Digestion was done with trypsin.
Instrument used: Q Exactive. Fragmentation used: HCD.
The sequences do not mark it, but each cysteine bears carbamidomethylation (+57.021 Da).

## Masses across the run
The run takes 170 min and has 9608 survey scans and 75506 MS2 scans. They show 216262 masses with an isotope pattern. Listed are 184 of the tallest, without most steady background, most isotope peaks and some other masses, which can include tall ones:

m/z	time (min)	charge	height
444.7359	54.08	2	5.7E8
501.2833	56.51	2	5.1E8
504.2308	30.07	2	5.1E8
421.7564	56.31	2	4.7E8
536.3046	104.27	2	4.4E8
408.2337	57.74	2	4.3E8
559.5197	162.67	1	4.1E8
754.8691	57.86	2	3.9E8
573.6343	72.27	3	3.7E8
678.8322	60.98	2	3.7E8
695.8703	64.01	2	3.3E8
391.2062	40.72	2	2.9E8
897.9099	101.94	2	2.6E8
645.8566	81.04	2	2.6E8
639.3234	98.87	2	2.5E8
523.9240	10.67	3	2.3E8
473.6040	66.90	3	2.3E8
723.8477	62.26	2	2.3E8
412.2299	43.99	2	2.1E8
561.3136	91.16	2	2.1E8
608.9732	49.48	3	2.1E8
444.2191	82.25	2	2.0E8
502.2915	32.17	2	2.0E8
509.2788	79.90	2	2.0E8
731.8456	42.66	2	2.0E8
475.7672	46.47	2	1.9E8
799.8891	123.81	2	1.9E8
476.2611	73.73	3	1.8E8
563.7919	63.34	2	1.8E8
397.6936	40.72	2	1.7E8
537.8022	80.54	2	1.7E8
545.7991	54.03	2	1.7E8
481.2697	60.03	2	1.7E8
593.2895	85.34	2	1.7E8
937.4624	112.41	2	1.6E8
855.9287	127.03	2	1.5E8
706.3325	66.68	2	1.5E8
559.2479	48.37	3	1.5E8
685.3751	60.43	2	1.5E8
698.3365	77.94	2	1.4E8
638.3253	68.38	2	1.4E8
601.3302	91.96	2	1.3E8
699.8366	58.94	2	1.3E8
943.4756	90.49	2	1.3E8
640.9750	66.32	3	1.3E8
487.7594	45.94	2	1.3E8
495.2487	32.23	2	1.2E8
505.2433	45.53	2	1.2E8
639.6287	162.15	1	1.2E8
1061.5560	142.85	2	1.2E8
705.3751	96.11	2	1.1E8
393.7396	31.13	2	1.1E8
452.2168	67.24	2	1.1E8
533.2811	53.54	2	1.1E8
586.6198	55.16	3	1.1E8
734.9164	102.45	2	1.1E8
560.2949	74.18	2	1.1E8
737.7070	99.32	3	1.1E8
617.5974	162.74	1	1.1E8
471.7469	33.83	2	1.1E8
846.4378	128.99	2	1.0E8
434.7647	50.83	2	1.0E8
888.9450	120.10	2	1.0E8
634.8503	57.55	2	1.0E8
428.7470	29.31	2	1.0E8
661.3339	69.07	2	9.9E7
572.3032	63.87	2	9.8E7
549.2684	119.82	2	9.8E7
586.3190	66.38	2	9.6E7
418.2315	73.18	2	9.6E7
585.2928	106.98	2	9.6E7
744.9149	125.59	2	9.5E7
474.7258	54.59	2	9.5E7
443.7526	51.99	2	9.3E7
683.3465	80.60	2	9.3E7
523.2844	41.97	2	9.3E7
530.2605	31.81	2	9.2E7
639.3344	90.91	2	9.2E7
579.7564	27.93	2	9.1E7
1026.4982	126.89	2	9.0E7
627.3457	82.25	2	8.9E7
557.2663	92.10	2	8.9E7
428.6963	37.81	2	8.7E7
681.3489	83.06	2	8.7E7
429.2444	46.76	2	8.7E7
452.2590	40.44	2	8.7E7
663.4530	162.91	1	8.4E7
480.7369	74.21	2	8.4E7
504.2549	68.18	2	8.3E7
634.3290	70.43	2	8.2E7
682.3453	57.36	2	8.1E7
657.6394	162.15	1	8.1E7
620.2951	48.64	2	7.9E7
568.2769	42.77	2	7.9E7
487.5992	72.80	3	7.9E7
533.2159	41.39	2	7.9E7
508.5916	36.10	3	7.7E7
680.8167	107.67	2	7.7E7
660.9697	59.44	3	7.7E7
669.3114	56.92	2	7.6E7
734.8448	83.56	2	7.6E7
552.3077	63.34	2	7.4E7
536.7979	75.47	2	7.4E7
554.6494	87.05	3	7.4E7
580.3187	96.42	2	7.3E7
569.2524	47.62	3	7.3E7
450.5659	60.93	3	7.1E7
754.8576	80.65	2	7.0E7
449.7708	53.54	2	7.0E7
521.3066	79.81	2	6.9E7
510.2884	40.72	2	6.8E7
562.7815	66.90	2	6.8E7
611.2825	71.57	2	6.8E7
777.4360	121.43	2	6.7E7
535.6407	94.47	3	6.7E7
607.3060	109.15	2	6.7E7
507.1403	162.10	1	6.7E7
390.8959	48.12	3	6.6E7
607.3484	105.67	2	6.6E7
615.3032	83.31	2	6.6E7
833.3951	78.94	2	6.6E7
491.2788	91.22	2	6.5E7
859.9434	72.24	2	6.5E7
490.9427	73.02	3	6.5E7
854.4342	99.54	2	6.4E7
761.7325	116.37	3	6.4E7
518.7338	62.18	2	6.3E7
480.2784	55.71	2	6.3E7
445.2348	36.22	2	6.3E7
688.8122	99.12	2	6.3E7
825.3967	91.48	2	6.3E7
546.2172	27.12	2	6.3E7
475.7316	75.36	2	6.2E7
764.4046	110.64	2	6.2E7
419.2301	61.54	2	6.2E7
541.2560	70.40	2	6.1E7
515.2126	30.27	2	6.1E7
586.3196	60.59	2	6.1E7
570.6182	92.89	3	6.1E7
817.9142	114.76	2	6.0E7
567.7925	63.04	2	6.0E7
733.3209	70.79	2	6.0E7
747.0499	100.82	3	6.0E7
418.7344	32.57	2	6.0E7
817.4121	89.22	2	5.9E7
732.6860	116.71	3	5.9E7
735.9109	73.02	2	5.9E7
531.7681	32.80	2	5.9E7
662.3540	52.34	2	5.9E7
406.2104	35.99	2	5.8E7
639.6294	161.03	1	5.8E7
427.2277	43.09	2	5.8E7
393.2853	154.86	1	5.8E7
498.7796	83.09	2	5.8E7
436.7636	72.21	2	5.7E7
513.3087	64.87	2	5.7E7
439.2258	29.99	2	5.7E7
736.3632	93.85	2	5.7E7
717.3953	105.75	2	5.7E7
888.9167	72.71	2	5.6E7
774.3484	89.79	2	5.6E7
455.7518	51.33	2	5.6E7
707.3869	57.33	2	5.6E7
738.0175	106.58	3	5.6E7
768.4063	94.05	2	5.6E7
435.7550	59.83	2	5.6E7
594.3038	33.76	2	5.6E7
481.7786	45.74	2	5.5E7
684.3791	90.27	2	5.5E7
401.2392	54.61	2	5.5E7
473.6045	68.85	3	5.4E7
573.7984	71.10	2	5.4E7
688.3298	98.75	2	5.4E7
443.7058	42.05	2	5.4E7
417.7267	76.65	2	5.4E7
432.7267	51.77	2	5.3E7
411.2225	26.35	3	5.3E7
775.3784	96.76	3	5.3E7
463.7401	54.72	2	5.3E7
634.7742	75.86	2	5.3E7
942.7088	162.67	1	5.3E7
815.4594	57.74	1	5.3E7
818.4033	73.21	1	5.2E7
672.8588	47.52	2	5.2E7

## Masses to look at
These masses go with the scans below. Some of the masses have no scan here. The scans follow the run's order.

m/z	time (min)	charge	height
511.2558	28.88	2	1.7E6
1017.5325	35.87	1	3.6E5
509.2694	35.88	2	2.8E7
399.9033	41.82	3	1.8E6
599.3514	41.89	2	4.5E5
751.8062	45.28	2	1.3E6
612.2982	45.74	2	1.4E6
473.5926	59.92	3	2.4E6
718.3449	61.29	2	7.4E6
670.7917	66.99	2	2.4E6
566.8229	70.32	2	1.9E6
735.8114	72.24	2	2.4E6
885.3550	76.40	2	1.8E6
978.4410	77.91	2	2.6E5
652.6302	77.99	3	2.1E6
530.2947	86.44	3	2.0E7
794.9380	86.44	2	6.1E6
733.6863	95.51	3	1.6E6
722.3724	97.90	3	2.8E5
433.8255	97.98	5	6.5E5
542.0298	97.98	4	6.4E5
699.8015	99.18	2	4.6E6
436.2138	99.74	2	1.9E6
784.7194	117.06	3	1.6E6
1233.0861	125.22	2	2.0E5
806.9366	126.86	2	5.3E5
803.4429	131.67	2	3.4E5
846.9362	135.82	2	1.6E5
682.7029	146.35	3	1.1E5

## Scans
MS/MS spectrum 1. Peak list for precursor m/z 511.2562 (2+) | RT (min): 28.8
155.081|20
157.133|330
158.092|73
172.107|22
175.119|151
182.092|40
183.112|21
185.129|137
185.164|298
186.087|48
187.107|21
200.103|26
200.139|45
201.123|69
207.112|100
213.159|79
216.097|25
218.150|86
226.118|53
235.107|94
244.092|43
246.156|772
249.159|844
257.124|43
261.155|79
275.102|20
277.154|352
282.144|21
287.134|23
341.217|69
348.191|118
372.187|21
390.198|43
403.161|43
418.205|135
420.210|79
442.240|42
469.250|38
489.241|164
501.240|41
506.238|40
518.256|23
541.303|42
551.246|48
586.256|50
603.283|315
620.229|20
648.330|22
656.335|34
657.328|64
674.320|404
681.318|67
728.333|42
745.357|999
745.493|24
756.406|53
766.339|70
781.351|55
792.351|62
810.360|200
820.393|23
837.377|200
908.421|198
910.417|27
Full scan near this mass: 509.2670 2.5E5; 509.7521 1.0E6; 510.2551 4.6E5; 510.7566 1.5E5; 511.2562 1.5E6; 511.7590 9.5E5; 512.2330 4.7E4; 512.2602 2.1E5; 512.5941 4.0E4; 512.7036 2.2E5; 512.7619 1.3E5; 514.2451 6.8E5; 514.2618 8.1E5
Fragment annotation:
  175.119 y1
  246.156 y2
  418.205 y4
  489.241 y5
  603.283 y6
  674.320 y7
  745.357 y8
  908.421 y9
  277.154 b2
  348.191 b3
  158.092 y1-NH3
  586.256 y6-NH3
  728.333 y8-NH3
  249.159 a2
  186.087 int. AN
  207.112 int. YA-CO
  235.107 int. YA
  244.092 int. AGD
  257.124 int. AAN
Call: LYAANAGDAR
P(correct): 0.99

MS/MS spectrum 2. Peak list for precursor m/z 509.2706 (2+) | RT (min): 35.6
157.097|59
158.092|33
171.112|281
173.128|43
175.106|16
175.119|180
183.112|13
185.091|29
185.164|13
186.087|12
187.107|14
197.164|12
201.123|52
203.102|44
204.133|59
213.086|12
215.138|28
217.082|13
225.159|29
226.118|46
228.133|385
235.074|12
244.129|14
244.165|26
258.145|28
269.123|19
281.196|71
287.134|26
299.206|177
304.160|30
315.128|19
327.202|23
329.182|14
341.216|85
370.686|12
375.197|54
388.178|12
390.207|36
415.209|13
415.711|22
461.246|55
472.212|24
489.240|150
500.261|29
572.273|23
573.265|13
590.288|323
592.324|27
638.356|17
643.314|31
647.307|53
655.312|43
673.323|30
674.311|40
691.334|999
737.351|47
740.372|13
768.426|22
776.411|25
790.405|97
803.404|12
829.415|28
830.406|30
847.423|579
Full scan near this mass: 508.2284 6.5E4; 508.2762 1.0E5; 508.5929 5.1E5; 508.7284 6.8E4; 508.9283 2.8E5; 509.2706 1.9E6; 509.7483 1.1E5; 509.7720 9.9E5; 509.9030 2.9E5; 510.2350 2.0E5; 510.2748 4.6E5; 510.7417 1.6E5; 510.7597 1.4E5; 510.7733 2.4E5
Fragment annotation:
  175.119 y1
  304.160 y2
  375.197 y3
  489.240 y4
  590.288 y5
  691.334 y6
  790.405 y7
  847.423 y8
  171.112 b2
  228.133 b3
  327.202 b4
  158.092 y1-NH3
  287.134 y2-NH3
  472.212 y4-NH3
  572.273 y5-H2O
  573.265 y5-NH3
  673.323 y6-H2O
  674.311 y6-NH3
  829.415 y8-H2O
  415.209 y8-H2O 2+
  299.206 a4
  500.261 prec-H2O 2+
  157.097 int. GV
  173.128 int. VT-CO
  175.106 int. TT-CO
  183.112 int. VT-H2O
  185.091 int. TT-H2O
  186.087 int. NA
  201.123 int. VT
  203.102 int. TT
  258.145 int. GVT
  315.128 int. NAE
Call: GLGVTTNAER
P(correct): 0.99

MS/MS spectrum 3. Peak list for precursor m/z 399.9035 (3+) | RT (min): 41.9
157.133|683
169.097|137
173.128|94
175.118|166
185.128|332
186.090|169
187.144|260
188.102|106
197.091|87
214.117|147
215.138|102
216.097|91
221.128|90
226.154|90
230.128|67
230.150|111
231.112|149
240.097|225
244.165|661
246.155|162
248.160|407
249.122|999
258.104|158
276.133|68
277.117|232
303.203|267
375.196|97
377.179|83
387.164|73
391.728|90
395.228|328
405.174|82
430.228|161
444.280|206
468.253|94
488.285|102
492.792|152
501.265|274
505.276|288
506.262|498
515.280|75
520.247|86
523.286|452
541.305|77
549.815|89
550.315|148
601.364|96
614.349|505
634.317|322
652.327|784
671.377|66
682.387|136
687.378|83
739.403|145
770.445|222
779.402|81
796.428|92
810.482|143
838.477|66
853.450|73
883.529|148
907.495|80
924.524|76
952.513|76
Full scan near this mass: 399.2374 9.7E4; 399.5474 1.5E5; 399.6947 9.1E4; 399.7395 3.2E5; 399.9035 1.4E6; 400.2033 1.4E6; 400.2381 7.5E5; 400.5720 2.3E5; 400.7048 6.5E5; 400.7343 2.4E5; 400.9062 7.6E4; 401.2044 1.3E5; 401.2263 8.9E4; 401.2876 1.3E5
Fragment annotation:
  303.203 y3
  515.280 y5
  671.377 y6
  770.445 y7
  883.529 y8
  492.792 y9 2+
  549.815 y10 2+
  214.117 b2
  952.513 b9
  541.305 y10-NH3 2+
  197.091 b2-NH3
  468.253 b9-NH3 2+
  924.524 a9
Call: VNTLVRPDGVK
P(correct): 0.90

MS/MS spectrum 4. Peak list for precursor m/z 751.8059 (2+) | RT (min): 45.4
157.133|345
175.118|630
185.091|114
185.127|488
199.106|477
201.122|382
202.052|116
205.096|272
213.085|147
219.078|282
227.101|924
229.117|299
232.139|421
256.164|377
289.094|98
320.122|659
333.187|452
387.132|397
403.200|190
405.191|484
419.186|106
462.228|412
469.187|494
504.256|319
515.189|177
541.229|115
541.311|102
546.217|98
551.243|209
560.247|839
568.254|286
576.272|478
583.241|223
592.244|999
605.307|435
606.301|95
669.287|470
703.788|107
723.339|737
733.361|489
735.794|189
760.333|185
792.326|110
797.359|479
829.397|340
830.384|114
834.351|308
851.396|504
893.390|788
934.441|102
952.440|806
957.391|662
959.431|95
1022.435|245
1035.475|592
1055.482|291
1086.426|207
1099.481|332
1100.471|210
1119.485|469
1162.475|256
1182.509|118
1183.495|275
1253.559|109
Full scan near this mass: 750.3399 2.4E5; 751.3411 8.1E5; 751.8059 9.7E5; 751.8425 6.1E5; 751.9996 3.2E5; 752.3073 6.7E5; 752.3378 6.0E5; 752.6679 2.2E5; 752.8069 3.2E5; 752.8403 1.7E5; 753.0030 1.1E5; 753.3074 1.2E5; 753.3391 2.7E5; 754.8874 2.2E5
Fragment annotation:
  175.118 y1
  469.187 y3
  568.254 y4
  797.359 y6
  957.391 y7
  1086.426 y8
  592.244 y9 2+
  205.096 b2
  320.122 b3
  546.217 b5
  405.191 y3-CH4SO
  504.256 y4-CH4SO
  605.307 y5-CH4SO
  733.361 y6-CH4SO
  893.390 y7-CH4SO
  1022.435 y8-CH4SO
  1119.485 y9-CH4SO
  560.247 y9-CH4SO 2+
  583.241 y9-H2O 2+
  387.132 int. PEC
  515.189 int. PECQ
Call: FGDPECQTVM(ox)M(ox)R
P(correct): 0.99

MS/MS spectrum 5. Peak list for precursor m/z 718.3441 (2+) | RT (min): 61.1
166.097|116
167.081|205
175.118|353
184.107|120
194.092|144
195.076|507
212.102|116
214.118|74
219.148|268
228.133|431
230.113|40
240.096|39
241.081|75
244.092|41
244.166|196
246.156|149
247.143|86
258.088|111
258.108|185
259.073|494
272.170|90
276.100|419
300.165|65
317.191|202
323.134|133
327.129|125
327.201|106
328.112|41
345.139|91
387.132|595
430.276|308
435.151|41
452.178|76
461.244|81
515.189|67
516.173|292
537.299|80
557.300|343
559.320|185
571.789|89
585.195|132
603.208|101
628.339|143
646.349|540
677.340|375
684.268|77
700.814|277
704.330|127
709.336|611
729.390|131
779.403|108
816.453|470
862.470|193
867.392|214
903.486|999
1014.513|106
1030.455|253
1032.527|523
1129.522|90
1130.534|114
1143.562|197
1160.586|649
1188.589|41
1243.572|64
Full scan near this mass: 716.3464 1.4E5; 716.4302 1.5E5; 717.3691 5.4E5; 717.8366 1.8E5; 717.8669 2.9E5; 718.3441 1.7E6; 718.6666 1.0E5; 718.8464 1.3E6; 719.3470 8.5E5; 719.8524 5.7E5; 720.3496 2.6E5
Fragment annotation:
  175.118 y1
  246.156 y2
  317.191 y3
  430.276 y4
  559.320 y5
  646.349 y6
  816.453 y8
  903.486 y9
  1032.527 y10
  1160.586 y11
  276.100 b2
  300.165 y3-NH3
  628.339 y6-H2O
  1014.513 y10-H2O
  1143.562 y11-NH3
  571.789 y11-H2O 2+
  212.102 b2-CH4SO
  258.088 b2-H2O
  259.073 b2-NH3
  387.132 b3-NH3
  515.189 b4-H2O
  516.173 b4-NH3
  603.208 b5-NH3
  709.336 prec-H2O 2+
  230.113 int. QE-CO
  240.096 int. QE-H2O
  258.108 int. QE
  327.129 int. QES-H2O
  345.139 int. QES
Call: QM(ox)QESVASELAAR
P(correct): 0.99

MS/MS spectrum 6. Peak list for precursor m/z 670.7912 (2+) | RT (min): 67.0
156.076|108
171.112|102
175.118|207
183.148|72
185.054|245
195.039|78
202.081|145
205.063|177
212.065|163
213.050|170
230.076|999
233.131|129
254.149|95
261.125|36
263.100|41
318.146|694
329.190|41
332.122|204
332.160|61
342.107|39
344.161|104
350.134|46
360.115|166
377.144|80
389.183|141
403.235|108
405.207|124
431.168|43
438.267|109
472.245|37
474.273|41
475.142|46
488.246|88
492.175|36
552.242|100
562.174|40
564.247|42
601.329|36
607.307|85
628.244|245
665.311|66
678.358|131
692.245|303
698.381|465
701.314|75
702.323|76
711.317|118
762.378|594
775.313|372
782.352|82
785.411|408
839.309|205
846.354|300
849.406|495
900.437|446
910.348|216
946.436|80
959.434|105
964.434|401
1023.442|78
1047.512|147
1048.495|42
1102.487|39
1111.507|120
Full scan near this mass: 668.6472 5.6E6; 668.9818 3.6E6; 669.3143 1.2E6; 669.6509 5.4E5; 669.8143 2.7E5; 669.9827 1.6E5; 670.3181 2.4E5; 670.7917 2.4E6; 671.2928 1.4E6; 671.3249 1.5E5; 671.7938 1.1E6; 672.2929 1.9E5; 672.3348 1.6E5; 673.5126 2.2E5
Fragment annotation:
  175.118 y1
  405.207 y3
  552.242 y4
  762.378 y6
  849.406 y7
  964.434 y8
  1111.507 y9
  230.076 b2
  377.144 b3
  492.175 b4
  488.246 y4-CH4SO
  601.329 y5-CH4SO
  698.381 y6-CH4SO
  785.411 y7-CH4SO
  900.437 y8-CH4SO
  1047.512 y9-CH4SO
  212.065 b2-H2O
  213.050 b2-NH3
  360.115 b3-NH3
  475.142 b4-NH3
  562.174 b5-NH3
  202.081 a2
  332.122 int. FDS-H2O
  350.134 int. FDS
Call: DNFDSPLM(ox)TER
P(correct): 0.99

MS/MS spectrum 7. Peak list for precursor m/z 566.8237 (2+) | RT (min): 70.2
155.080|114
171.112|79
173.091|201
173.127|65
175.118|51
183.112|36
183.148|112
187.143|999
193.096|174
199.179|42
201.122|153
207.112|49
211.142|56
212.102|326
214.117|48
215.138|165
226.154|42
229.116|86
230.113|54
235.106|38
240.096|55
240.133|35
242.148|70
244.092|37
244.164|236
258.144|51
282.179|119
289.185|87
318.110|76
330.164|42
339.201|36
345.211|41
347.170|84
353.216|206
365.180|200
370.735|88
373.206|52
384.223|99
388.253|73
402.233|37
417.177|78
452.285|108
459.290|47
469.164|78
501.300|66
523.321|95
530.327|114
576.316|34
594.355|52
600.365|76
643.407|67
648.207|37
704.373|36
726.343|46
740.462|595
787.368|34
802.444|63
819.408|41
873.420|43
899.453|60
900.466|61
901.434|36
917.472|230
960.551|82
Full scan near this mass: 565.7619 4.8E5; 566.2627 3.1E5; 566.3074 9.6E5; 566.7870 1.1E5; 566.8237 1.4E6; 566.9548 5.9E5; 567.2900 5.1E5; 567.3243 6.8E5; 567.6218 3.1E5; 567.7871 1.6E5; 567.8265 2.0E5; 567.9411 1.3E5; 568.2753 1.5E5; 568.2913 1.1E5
Fragment annotation:
  289.185 y3
  388.253 y4
  459.290 y5
  530.327 y6
  643.407 y7
  740.462 y8
  370.735 y8 2+
  960.551 y10
  173.091 b2
  230.113 b3
  201.122 y2-NH3
  155.080 b2-H2O
  212.102 b3-H2O
  242.148 int. AAV
  282.179 int. PLA
  353.216 int. PLAA
  452.285 int. PLAAV
  523.321 int. PLAAVA
Call: ATGYPLAAVAAK
P(correct): 0.99

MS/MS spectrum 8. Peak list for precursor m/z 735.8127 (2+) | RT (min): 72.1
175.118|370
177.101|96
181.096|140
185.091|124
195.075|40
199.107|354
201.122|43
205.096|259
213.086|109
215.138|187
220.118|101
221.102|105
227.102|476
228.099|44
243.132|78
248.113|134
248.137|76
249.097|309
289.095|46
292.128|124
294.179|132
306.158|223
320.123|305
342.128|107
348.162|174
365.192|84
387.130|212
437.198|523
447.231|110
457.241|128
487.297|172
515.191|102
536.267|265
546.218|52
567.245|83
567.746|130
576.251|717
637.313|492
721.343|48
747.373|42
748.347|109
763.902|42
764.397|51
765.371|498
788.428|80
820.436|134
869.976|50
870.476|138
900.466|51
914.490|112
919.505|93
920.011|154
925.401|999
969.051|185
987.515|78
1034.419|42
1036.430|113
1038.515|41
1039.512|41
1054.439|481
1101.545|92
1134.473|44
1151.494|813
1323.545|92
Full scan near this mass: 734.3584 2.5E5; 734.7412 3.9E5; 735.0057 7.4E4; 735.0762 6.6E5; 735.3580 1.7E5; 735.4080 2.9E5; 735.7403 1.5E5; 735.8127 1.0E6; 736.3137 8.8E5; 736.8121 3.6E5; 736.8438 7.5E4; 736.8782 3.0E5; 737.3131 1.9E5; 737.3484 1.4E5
Compared with scan 4, the neutral mass is about 31.99 Da lighter. Shared peaks include scan 4's b2, b3, b5 and y1. Moved by the same mass: that scan's y3 to 437.198, y4 to 536.267, y6 to 765.371, y7 to 925.401, y8 to 1054.439.
Fragment annotation:
  175.118 y1
  306.158 y2
  437.198 y3
  536.267 y4
  637.313 y5
  765.371 y6
  925.401 y7
  1054.439 y8
  1151.494 y9
  576.251 y9 2+
  1323.545 y11
  205.096 b2
  320.123 b3
  546.218 b5
  1034.419 b9
  748.347 y6-NH3
  1036.430 y8-H2O
  1134.473 y9-NH3
  567.245 y9-H2O 2+
  177.101 a2
  292.128 a3
  185.091 int. DP-CO
  199.107 int. PE-CO
  201.122 int. TV
  213.086 int. DP
  227.102 int. PE
  289.095 int. CQ
  342.128 int. DPE
  387.130 int. PEC
  515.191 int. PECQ
Call: FGDPECQTVMMR
P(correct): 0.99

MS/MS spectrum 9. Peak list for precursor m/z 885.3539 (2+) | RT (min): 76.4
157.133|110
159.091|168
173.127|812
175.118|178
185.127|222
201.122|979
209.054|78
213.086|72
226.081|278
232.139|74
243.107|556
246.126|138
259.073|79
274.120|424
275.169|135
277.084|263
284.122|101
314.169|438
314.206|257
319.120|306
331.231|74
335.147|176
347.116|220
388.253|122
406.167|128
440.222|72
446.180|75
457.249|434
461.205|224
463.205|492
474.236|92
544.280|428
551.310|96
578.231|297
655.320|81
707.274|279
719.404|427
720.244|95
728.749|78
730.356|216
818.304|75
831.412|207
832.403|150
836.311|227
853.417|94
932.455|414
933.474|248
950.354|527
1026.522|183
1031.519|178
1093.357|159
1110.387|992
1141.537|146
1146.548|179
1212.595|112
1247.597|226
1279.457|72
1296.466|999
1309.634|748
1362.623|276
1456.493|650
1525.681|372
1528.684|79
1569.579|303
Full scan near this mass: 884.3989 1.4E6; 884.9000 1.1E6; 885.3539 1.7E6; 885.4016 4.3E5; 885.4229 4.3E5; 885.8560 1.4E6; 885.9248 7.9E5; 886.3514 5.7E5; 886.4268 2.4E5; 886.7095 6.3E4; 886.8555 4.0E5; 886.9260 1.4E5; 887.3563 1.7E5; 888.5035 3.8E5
Fragment annotation:
  175.118 y1
  335.147 y2
  463.205 y3
  578.231 y4
  707.274 y5
  836.311 y6
  950.354 y7
  1110.387 y8
  1296.466 y9
  1456.493 y10
  728.749 y10 2+
  1569.579 y11
  201.122 b2
  314.206 b3
  474.236 b4
  446.180 y3-NH3
  818.304 y6-H2O
  1093.357 y8-NH3
  720.244 y10-NH3 2+
  173.127 a2
  246.126 int. LC-CO
  274.120 int. LC
  319.120 int. CW-CO
  347.116 int. CW
  159.091 imm(W)
Call: TVLCWCNEEDQCR
P(correct): 0.99
Likely co-fragmented peptide: NQYDTDVTTWSPQGR (2+), giving y2 232.139, b2 243.107, b3 406.167, y4 457.249, y5 544.280, y6 730.356, y8 932.455, y9 1031.519, y10 1146.548, y11 1247.597, y12 1362.623, y13 1525.681

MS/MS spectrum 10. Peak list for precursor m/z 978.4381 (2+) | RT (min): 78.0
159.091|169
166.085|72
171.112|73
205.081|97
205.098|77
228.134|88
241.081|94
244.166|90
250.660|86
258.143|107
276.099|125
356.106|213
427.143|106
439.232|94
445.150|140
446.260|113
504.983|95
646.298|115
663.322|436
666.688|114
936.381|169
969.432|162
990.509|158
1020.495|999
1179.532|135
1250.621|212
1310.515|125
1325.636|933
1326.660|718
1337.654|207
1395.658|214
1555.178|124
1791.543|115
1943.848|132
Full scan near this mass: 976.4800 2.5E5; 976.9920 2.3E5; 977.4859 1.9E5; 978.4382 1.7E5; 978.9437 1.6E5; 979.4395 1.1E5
Fragment annotation:
  446.260 y4
  1020.495 y9
  1325.636 y12
  663.322 y12 2+
  445.150 b4
  936.381 b8
  258.143 y2-H2O
  241.081 b2-H2O
  356.106 b3-H2O
  427.143 b4-H2O
  969.432 prec-H2O 2+
  171.112 int. GL
  159.091 imm(W)
Call: EEDAWPAHPQDAYGLEK
P(correct): 0.90

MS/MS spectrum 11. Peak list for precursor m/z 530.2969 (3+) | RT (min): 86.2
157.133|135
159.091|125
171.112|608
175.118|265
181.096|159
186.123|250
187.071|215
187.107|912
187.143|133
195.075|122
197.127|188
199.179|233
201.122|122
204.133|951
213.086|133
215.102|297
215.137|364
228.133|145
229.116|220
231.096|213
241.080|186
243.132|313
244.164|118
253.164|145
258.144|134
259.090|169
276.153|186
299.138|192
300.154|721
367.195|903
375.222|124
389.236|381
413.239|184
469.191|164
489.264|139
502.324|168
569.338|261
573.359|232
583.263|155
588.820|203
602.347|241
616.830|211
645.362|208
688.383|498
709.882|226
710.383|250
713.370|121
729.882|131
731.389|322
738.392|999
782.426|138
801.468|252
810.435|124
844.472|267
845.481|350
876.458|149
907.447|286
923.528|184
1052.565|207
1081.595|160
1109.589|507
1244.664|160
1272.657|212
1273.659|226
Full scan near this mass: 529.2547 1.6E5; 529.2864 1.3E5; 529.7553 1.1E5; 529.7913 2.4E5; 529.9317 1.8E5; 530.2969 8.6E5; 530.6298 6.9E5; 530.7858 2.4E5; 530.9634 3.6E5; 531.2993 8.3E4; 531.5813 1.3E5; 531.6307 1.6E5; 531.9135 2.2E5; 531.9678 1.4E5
Fragment annotation:
  204.133 y2
  367.195 y3
  907.447 y8
  588.820 y10 2+
  645.362 y11 2+
  709.882 y12 2+
  738.392 y13 2+
  171.112 b2
  300.154 b3
  413.239 b4
  186.123 y2-H2O
  187.107 y2-NH3
  729.882 y13-NH3 2+
  713.370 b13-NH3 2+
  710.383 y12 2+ isotope
Call: LGELLRPLNSEYGK
P(correct): 0.99

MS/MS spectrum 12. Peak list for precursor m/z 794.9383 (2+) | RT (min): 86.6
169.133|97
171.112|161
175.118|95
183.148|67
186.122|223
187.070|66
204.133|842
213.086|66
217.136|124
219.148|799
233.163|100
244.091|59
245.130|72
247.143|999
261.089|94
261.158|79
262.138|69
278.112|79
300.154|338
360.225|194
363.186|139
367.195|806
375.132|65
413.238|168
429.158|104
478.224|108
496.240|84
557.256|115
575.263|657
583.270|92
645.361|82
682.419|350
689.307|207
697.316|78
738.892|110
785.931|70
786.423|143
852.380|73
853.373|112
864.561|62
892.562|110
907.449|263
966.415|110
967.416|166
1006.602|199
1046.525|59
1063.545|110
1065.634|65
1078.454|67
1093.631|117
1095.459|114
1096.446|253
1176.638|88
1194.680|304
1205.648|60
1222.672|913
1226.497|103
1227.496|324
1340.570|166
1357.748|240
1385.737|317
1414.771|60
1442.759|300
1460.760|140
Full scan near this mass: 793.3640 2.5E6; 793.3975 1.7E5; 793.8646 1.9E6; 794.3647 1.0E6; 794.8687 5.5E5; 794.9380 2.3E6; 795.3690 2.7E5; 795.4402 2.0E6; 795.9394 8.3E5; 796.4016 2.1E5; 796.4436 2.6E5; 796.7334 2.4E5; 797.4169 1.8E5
Same neutral mass as scan 11, in a different charge state and at about the same time. The peaks in common include that scan's b2, b3, b4, y2, y3, y8 and y11 2+.
Fragment annotation:
  204.133 y2
  367.195 y3
  496.240 y4
  583.270 y5
  697.316 y6
  907.449 y8
  1063.545 y9
  1176.638 y10
  645.361 y11 2+
  171.112 b2
  300.154 b3
  413.238 b4
  682.419 b6
  892.562 b8
  1006.602 b9
  1093.631 b10
  1222.672 b11
  1385.737 b12
  1442.759 b13
  186.122 y2-H2O
  478.224 y4-H2O
  1046.525 y9-NH3
  1205.648 b11-NH3
  864.561 a8
  1065.634 a10
  1194.680 a11
  1357.748 a12
  1414.771 a13
  785.931 prec-H2O 2+
  786.423 prec-NH3 2+
  187.070 int. GE
Call: LGELLRPLNSEYGK
P(correct): 0.99

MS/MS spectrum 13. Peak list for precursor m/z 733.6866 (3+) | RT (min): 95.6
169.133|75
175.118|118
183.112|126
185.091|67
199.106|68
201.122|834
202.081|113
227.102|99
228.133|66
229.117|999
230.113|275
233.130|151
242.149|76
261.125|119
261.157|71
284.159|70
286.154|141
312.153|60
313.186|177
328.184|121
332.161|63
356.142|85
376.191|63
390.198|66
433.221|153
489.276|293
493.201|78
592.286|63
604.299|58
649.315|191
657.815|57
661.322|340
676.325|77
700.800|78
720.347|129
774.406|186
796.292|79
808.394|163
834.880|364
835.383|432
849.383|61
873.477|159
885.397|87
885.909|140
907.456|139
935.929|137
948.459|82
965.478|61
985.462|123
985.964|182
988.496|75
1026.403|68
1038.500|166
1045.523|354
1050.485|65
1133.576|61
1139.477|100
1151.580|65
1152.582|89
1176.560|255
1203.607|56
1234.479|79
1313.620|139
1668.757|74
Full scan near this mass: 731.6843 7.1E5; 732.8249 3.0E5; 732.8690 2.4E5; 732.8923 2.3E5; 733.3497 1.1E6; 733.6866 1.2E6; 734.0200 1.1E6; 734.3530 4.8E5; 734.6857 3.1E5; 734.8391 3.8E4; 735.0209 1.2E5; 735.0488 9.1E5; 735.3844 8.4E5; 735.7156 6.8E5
Fragment annotation:
  175.118 y1
  376.191 y3
  489.276 y4
  604.299 y5
  661.322 y6
  774.406 y7
  873.477 y8
  988.496 y9
  1045.523 y10
  1176.560 y11
  1313.620 y12
  229.117 b2
  328.184 b3
  201.122 a2
  199.106 int. TP
  202.081 int. NS
  227.102 int. PE
  228.133 int. IN
Call: VEVITPEDHMGDVIGDINSR via the M+3 peak
P(correct): 0.90

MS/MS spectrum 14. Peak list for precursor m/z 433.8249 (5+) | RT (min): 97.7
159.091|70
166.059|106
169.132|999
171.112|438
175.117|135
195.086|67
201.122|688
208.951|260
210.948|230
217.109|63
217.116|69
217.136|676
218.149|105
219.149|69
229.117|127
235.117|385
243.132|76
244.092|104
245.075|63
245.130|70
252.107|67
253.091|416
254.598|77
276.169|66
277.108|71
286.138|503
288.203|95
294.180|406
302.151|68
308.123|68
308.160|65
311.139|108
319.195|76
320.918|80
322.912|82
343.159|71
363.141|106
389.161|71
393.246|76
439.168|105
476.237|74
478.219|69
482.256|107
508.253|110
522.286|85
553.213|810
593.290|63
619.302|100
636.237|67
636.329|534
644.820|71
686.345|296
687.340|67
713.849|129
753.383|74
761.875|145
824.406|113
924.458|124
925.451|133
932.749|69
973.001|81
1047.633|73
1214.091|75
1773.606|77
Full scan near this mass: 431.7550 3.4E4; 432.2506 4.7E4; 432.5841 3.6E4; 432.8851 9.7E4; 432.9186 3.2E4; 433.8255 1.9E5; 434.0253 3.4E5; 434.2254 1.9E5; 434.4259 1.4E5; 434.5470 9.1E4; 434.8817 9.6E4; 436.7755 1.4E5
Fragment annotation:
  218.149 y2
  319.195 y3
  482.256 y4
  686.345 y6
  924.458 y8
  644.820 y12 2+
  761.875 y14 2+
  508.253 y14 3+
  245.130 b2
  302.151 b3
  201.122 y2-NH3
  217.136 a2
  252.107 int. HGG
  286.138 int. GLD
Call: IMGLDLPHGGHLTHGFYTAK
P(correct): 0.90

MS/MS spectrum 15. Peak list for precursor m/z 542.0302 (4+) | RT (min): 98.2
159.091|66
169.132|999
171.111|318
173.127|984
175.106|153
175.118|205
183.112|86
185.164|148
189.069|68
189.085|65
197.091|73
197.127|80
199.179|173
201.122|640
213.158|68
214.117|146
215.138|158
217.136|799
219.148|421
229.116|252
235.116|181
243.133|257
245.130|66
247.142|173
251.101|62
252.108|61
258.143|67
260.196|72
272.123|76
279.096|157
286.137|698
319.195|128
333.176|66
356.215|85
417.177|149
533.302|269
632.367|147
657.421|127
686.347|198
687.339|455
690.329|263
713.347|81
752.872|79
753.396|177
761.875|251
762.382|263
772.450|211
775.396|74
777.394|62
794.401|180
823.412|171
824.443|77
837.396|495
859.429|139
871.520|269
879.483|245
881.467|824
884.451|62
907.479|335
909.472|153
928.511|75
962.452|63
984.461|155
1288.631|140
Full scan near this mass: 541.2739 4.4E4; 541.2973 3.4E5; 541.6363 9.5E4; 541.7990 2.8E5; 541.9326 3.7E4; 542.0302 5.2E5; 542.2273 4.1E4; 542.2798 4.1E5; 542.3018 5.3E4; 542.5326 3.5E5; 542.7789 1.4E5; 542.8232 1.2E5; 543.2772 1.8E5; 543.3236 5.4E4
Same neutral mass as scan 14, at another charge and at about the same time. Recurring here: that scan's b2, y3, y6 and y14 2+.
Fragment annotation:
  319.195 y3
  686.347 y6
  1288.631 y12
  713.347 y13 2+
  761.875 y14 2+
  245.130 b2
  201.122 y2-NH3
  752.872 y14-H2O 2+
  217.136 a2
  762.382 y14 2+ isotope
Call: IMGLDLPHGGHLTHGFYTAK
P(correct): 0.90

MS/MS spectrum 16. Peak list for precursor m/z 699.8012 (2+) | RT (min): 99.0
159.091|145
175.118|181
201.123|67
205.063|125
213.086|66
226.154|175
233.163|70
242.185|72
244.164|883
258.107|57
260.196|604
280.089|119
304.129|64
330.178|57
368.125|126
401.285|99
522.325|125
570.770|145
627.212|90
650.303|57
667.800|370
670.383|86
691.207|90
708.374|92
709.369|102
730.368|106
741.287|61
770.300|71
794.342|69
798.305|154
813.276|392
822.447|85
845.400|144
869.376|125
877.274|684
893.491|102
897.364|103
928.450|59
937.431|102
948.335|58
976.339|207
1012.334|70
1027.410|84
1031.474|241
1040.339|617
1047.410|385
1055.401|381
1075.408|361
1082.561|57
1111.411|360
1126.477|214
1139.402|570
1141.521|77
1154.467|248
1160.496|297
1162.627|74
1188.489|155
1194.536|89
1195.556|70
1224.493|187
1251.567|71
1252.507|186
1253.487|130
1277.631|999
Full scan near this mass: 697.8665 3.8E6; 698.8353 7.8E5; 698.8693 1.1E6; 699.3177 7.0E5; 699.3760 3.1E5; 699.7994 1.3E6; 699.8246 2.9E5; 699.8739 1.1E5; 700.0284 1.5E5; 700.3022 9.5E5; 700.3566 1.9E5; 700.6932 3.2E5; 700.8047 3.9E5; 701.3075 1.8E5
Fragment annotation: no ion series assigned
Call: unidentified

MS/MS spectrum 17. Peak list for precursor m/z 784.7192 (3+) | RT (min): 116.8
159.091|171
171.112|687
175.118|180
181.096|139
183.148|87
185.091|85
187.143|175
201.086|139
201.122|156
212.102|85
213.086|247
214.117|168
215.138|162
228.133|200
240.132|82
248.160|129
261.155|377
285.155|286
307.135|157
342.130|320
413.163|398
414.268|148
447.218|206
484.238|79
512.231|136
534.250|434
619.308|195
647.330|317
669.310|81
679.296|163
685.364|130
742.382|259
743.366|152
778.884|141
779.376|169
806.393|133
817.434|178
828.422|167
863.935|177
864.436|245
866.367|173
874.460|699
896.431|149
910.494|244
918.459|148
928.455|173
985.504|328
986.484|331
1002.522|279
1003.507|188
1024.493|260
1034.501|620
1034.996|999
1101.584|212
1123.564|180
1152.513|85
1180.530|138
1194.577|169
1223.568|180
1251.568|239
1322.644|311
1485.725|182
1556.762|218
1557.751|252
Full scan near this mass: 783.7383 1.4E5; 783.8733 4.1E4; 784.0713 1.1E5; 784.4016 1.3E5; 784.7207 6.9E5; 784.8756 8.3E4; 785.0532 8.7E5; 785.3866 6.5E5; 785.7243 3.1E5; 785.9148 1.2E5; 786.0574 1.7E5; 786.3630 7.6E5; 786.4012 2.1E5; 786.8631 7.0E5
Fragment annotation: no ion series assigned
Call: no confident match

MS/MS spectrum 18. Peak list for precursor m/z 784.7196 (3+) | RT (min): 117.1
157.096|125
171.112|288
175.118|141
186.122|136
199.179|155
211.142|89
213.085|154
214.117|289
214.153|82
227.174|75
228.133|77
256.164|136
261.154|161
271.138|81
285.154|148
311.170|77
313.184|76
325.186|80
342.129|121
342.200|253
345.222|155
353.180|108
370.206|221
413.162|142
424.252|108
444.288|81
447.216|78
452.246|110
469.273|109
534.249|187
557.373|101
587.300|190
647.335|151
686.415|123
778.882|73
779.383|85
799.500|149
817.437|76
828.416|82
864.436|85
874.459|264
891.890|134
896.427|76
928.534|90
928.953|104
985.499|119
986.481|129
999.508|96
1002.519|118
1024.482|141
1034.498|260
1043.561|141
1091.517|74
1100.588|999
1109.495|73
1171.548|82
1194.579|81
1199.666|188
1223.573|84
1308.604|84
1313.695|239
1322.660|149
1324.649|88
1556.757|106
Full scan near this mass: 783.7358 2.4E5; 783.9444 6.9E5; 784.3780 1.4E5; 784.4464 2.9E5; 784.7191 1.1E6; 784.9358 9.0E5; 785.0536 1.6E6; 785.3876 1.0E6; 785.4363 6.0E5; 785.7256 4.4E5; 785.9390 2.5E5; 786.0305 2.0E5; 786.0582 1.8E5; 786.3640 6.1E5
Fragment annotation: no ion series assigned
Call: unknown

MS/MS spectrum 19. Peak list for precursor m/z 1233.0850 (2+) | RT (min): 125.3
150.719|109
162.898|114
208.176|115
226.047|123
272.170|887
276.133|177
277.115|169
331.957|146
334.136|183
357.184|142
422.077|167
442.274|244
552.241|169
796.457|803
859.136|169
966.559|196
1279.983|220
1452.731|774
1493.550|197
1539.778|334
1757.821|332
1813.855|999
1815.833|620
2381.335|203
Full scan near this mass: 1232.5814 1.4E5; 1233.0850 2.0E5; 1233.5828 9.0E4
Fragment annotation:
  272.170 y2
  442.274 y4
  796.457 y8
  966.559 y10
  1452.731 y14
  1539.778 y15
  276.133 int. GFA
Call: FDGFAVAGCSPEEMGIGPSIAVPR via the M+1 peak
P(correct): 0.90

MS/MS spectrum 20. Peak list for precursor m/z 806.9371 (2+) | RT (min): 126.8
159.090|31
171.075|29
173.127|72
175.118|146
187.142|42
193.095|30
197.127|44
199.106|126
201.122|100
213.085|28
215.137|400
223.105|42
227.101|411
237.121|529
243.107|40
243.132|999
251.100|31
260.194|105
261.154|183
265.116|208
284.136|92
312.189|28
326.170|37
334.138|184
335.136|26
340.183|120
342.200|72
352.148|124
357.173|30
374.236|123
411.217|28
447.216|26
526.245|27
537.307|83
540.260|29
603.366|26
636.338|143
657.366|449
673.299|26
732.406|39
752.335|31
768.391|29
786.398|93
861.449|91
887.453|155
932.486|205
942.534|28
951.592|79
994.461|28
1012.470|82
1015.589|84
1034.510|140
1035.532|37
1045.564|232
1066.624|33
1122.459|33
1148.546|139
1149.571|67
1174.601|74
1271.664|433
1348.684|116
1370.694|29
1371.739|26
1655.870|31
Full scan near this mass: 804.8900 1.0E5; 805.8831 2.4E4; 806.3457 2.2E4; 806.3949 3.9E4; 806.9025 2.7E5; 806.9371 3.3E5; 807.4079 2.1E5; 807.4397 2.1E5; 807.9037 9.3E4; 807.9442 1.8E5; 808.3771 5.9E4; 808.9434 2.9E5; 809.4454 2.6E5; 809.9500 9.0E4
Fragment annotation:
  260.194 y2
  603.366 y5
  732.406 y6
  861.449 y7
  932.486 y8
  1045.564 y9
  1174.601 y10
  1271.664 y11
  636.338 y11 2+
  243.132 b2
  342.200 b3
  215.137 a2
  326.170 int. EVP
  340.183 int. PEI
  411.217 int. PEIA
  540.260 int. PEIAE
Call: LEVPEIAEETLEIK
P(correct): 0.99

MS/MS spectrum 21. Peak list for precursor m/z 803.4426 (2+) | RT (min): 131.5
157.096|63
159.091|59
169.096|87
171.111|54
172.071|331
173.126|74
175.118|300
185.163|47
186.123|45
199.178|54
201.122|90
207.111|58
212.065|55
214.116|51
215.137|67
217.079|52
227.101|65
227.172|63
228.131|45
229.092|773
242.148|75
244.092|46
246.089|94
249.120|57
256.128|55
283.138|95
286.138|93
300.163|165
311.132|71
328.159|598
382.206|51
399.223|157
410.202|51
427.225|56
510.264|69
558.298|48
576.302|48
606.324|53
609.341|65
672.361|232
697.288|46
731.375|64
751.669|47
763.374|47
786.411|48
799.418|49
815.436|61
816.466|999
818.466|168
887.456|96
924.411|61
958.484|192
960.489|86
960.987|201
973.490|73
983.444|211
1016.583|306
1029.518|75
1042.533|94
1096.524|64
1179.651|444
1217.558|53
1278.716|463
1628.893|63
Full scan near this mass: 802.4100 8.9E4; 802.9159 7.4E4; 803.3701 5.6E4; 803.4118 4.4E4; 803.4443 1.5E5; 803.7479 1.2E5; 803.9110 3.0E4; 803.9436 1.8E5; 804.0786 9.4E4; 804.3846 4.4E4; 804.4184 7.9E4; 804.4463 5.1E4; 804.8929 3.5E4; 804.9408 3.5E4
Fragment annotation:
  175.118 y1
  816.466 y8
  1016.583 y10
  1179.651 y11
  1278.716 y12
  172.071 b2
  229.092 b3
  328.159 b4
  427.225 b5
  887.456 b9
  212.065 b3-NH3
  311.132 b4-NH3
  410.202 b5-NH3
  300.163 a4
  157.096 int. GV
  171.111 int. LG
  173.126 int. SI-CO
  201.122 int. SI
  214.116 int. GGV
  228.131 int. LGG
  382.206 int. PLGGG
Call: NGGVVYSIPLGGGLFR
P(correct): 0.99

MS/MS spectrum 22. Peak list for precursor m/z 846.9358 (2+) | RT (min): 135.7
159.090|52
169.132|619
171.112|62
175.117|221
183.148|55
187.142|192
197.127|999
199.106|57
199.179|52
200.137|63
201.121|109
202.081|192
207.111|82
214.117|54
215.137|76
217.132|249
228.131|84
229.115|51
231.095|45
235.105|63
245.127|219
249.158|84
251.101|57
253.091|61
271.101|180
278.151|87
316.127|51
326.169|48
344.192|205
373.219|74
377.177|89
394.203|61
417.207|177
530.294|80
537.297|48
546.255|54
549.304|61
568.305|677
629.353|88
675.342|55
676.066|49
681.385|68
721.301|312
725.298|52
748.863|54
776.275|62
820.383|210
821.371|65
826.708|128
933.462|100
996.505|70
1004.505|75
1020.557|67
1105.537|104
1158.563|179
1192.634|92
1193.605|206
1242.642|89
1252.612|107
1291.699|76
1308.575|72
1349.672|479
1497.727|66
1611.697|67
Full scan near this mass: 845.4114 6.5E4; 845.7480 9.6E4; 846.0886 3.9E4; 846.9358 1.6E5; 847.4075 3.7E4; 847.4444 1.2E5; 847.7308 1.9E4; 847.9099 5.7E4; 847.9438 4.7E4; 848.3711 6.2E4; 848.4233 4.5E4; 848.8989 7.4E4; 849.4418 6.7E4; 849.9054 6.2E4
Fragment annotation:
  278.151 y2
  721.301 y6
  820.383 y7
  933.462 y8
  1004.505 y9
  1105.537 y10
  1252.612 y11
  1349.672 y12
  675.342 y12 2+
  748.863 y13 2+
  197.127 b2
  344.192 b3
  169.132 a2
  417.207 int. PFTA
  530.294 int. PFTAI
Call: PVFPFTAIVGQEEMK
P(correct): 0.99

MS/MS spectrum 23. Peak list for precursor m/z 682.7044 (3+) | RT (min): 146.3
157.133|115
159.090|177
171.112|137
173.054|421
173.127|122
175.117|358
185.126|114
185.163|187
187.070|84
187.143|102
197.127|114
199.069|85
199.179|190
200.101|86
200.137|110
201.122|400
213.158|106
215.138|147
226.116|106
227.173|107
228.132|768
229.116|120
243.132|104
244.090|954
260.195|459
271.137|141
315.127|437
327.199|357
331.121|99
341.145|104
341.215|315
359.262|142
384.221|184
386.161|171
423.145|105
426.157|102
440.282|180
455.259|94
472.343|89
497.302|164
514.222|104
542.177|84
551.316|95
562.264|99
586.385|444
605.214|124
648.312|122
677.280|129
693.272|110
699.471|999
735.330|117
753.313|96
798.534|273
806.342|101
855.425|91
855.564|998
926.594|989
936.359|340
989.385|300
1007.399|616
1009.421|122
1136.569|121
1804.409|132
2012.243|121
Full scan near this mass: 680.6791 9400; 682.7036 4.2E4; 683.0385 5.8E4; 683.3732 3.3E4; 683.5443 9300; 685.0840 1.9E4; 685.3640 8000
Fragment annotation:
  260.195 y2
  359.262 y3
  472.343 y4
  586.385 y5
  699.471 y6
  798.534 y7
  855.564 y8
  926.594 y9
  173.054 b2
  244.090 b3
  315.127 b4
  386.161 b5
  514.222 b6
  677.280 b7
  936.359 b10
  1007.399 b11
  989.385 b11-H2O
  157.133 int. AI-CO
  185.126 int. AI
  185.163 int. VI-CO
  187.070 int. DA
  200.101 int. AQ
  200.137 int. IN-CO
  213.158 int. VI
  228.132 int. IN
  271.137 int. AAQ
  327.199 int. VIN
  331.121 int. GSDA
  341.215 int. INI
  384.221 int. GVIN
  423.145 int. YGSD
  440.282 int. VINI
Call: DGAAAQYGSDAIAGVINIVLK
P(correct): 0.90

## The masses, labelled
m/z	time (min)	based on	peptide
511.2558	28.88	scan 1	LYAANAGDAR
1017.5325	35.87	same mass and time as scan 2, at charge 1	GLGVTTNAER
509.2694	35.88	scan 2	GLGVTTNAER
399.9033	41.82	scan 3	VNTLVRPDGVK
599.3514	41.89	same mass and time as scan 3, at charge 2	VNTLVRPDGVK
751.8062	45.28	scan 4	FGDPECQTVM(ox)M(ox)R
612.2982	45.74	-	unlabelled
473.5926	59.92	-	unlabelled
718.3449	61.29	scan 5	QM(ox)QESVASELAAR
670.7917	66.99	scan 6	DNFDSPLM(ox)TER
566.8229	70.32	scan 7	ATGYPLAAVAAK
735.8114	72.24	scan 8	FGDPECQTVMMR
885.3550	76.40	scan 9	TVLCWCNEEDQCR
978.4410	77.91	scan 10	EEDAWPAHPQDAYGLEK
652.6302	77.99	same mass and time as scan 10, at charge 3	EEDAWPAHPQDAYGLEK
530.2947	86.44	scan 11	LGELLRPLNSEYGK
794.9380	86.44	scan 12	LGELLRPLNSEYGK
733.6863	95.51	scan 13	VEVITPEDHMGDVIGDINSR via the M+3 peak
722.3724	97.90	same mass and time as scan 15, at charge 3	IMGLDLPHGGHLTHGFYTAK
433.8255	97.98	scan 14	IMGLDLPHGGHLTHGFYTAK
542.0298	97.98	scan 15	IMGLDLPHGGHLTHGFYTAK
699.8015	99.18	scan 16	unlabelled
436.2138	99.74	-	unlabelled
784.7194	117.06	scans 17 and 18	unlabelled
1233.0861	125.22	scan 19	FDGFAVAGCSPEEMGIGPSIAVPR via the M+1 peak
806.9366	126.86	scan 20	LEVPEIAEETLEIK
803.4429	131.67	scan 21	NGGVVYSIPLGGGLFR
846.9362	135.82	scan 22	PVFPFTAIVGQEEMK
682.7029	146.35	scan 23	DGAAAQYGSDAIAGVINIVLK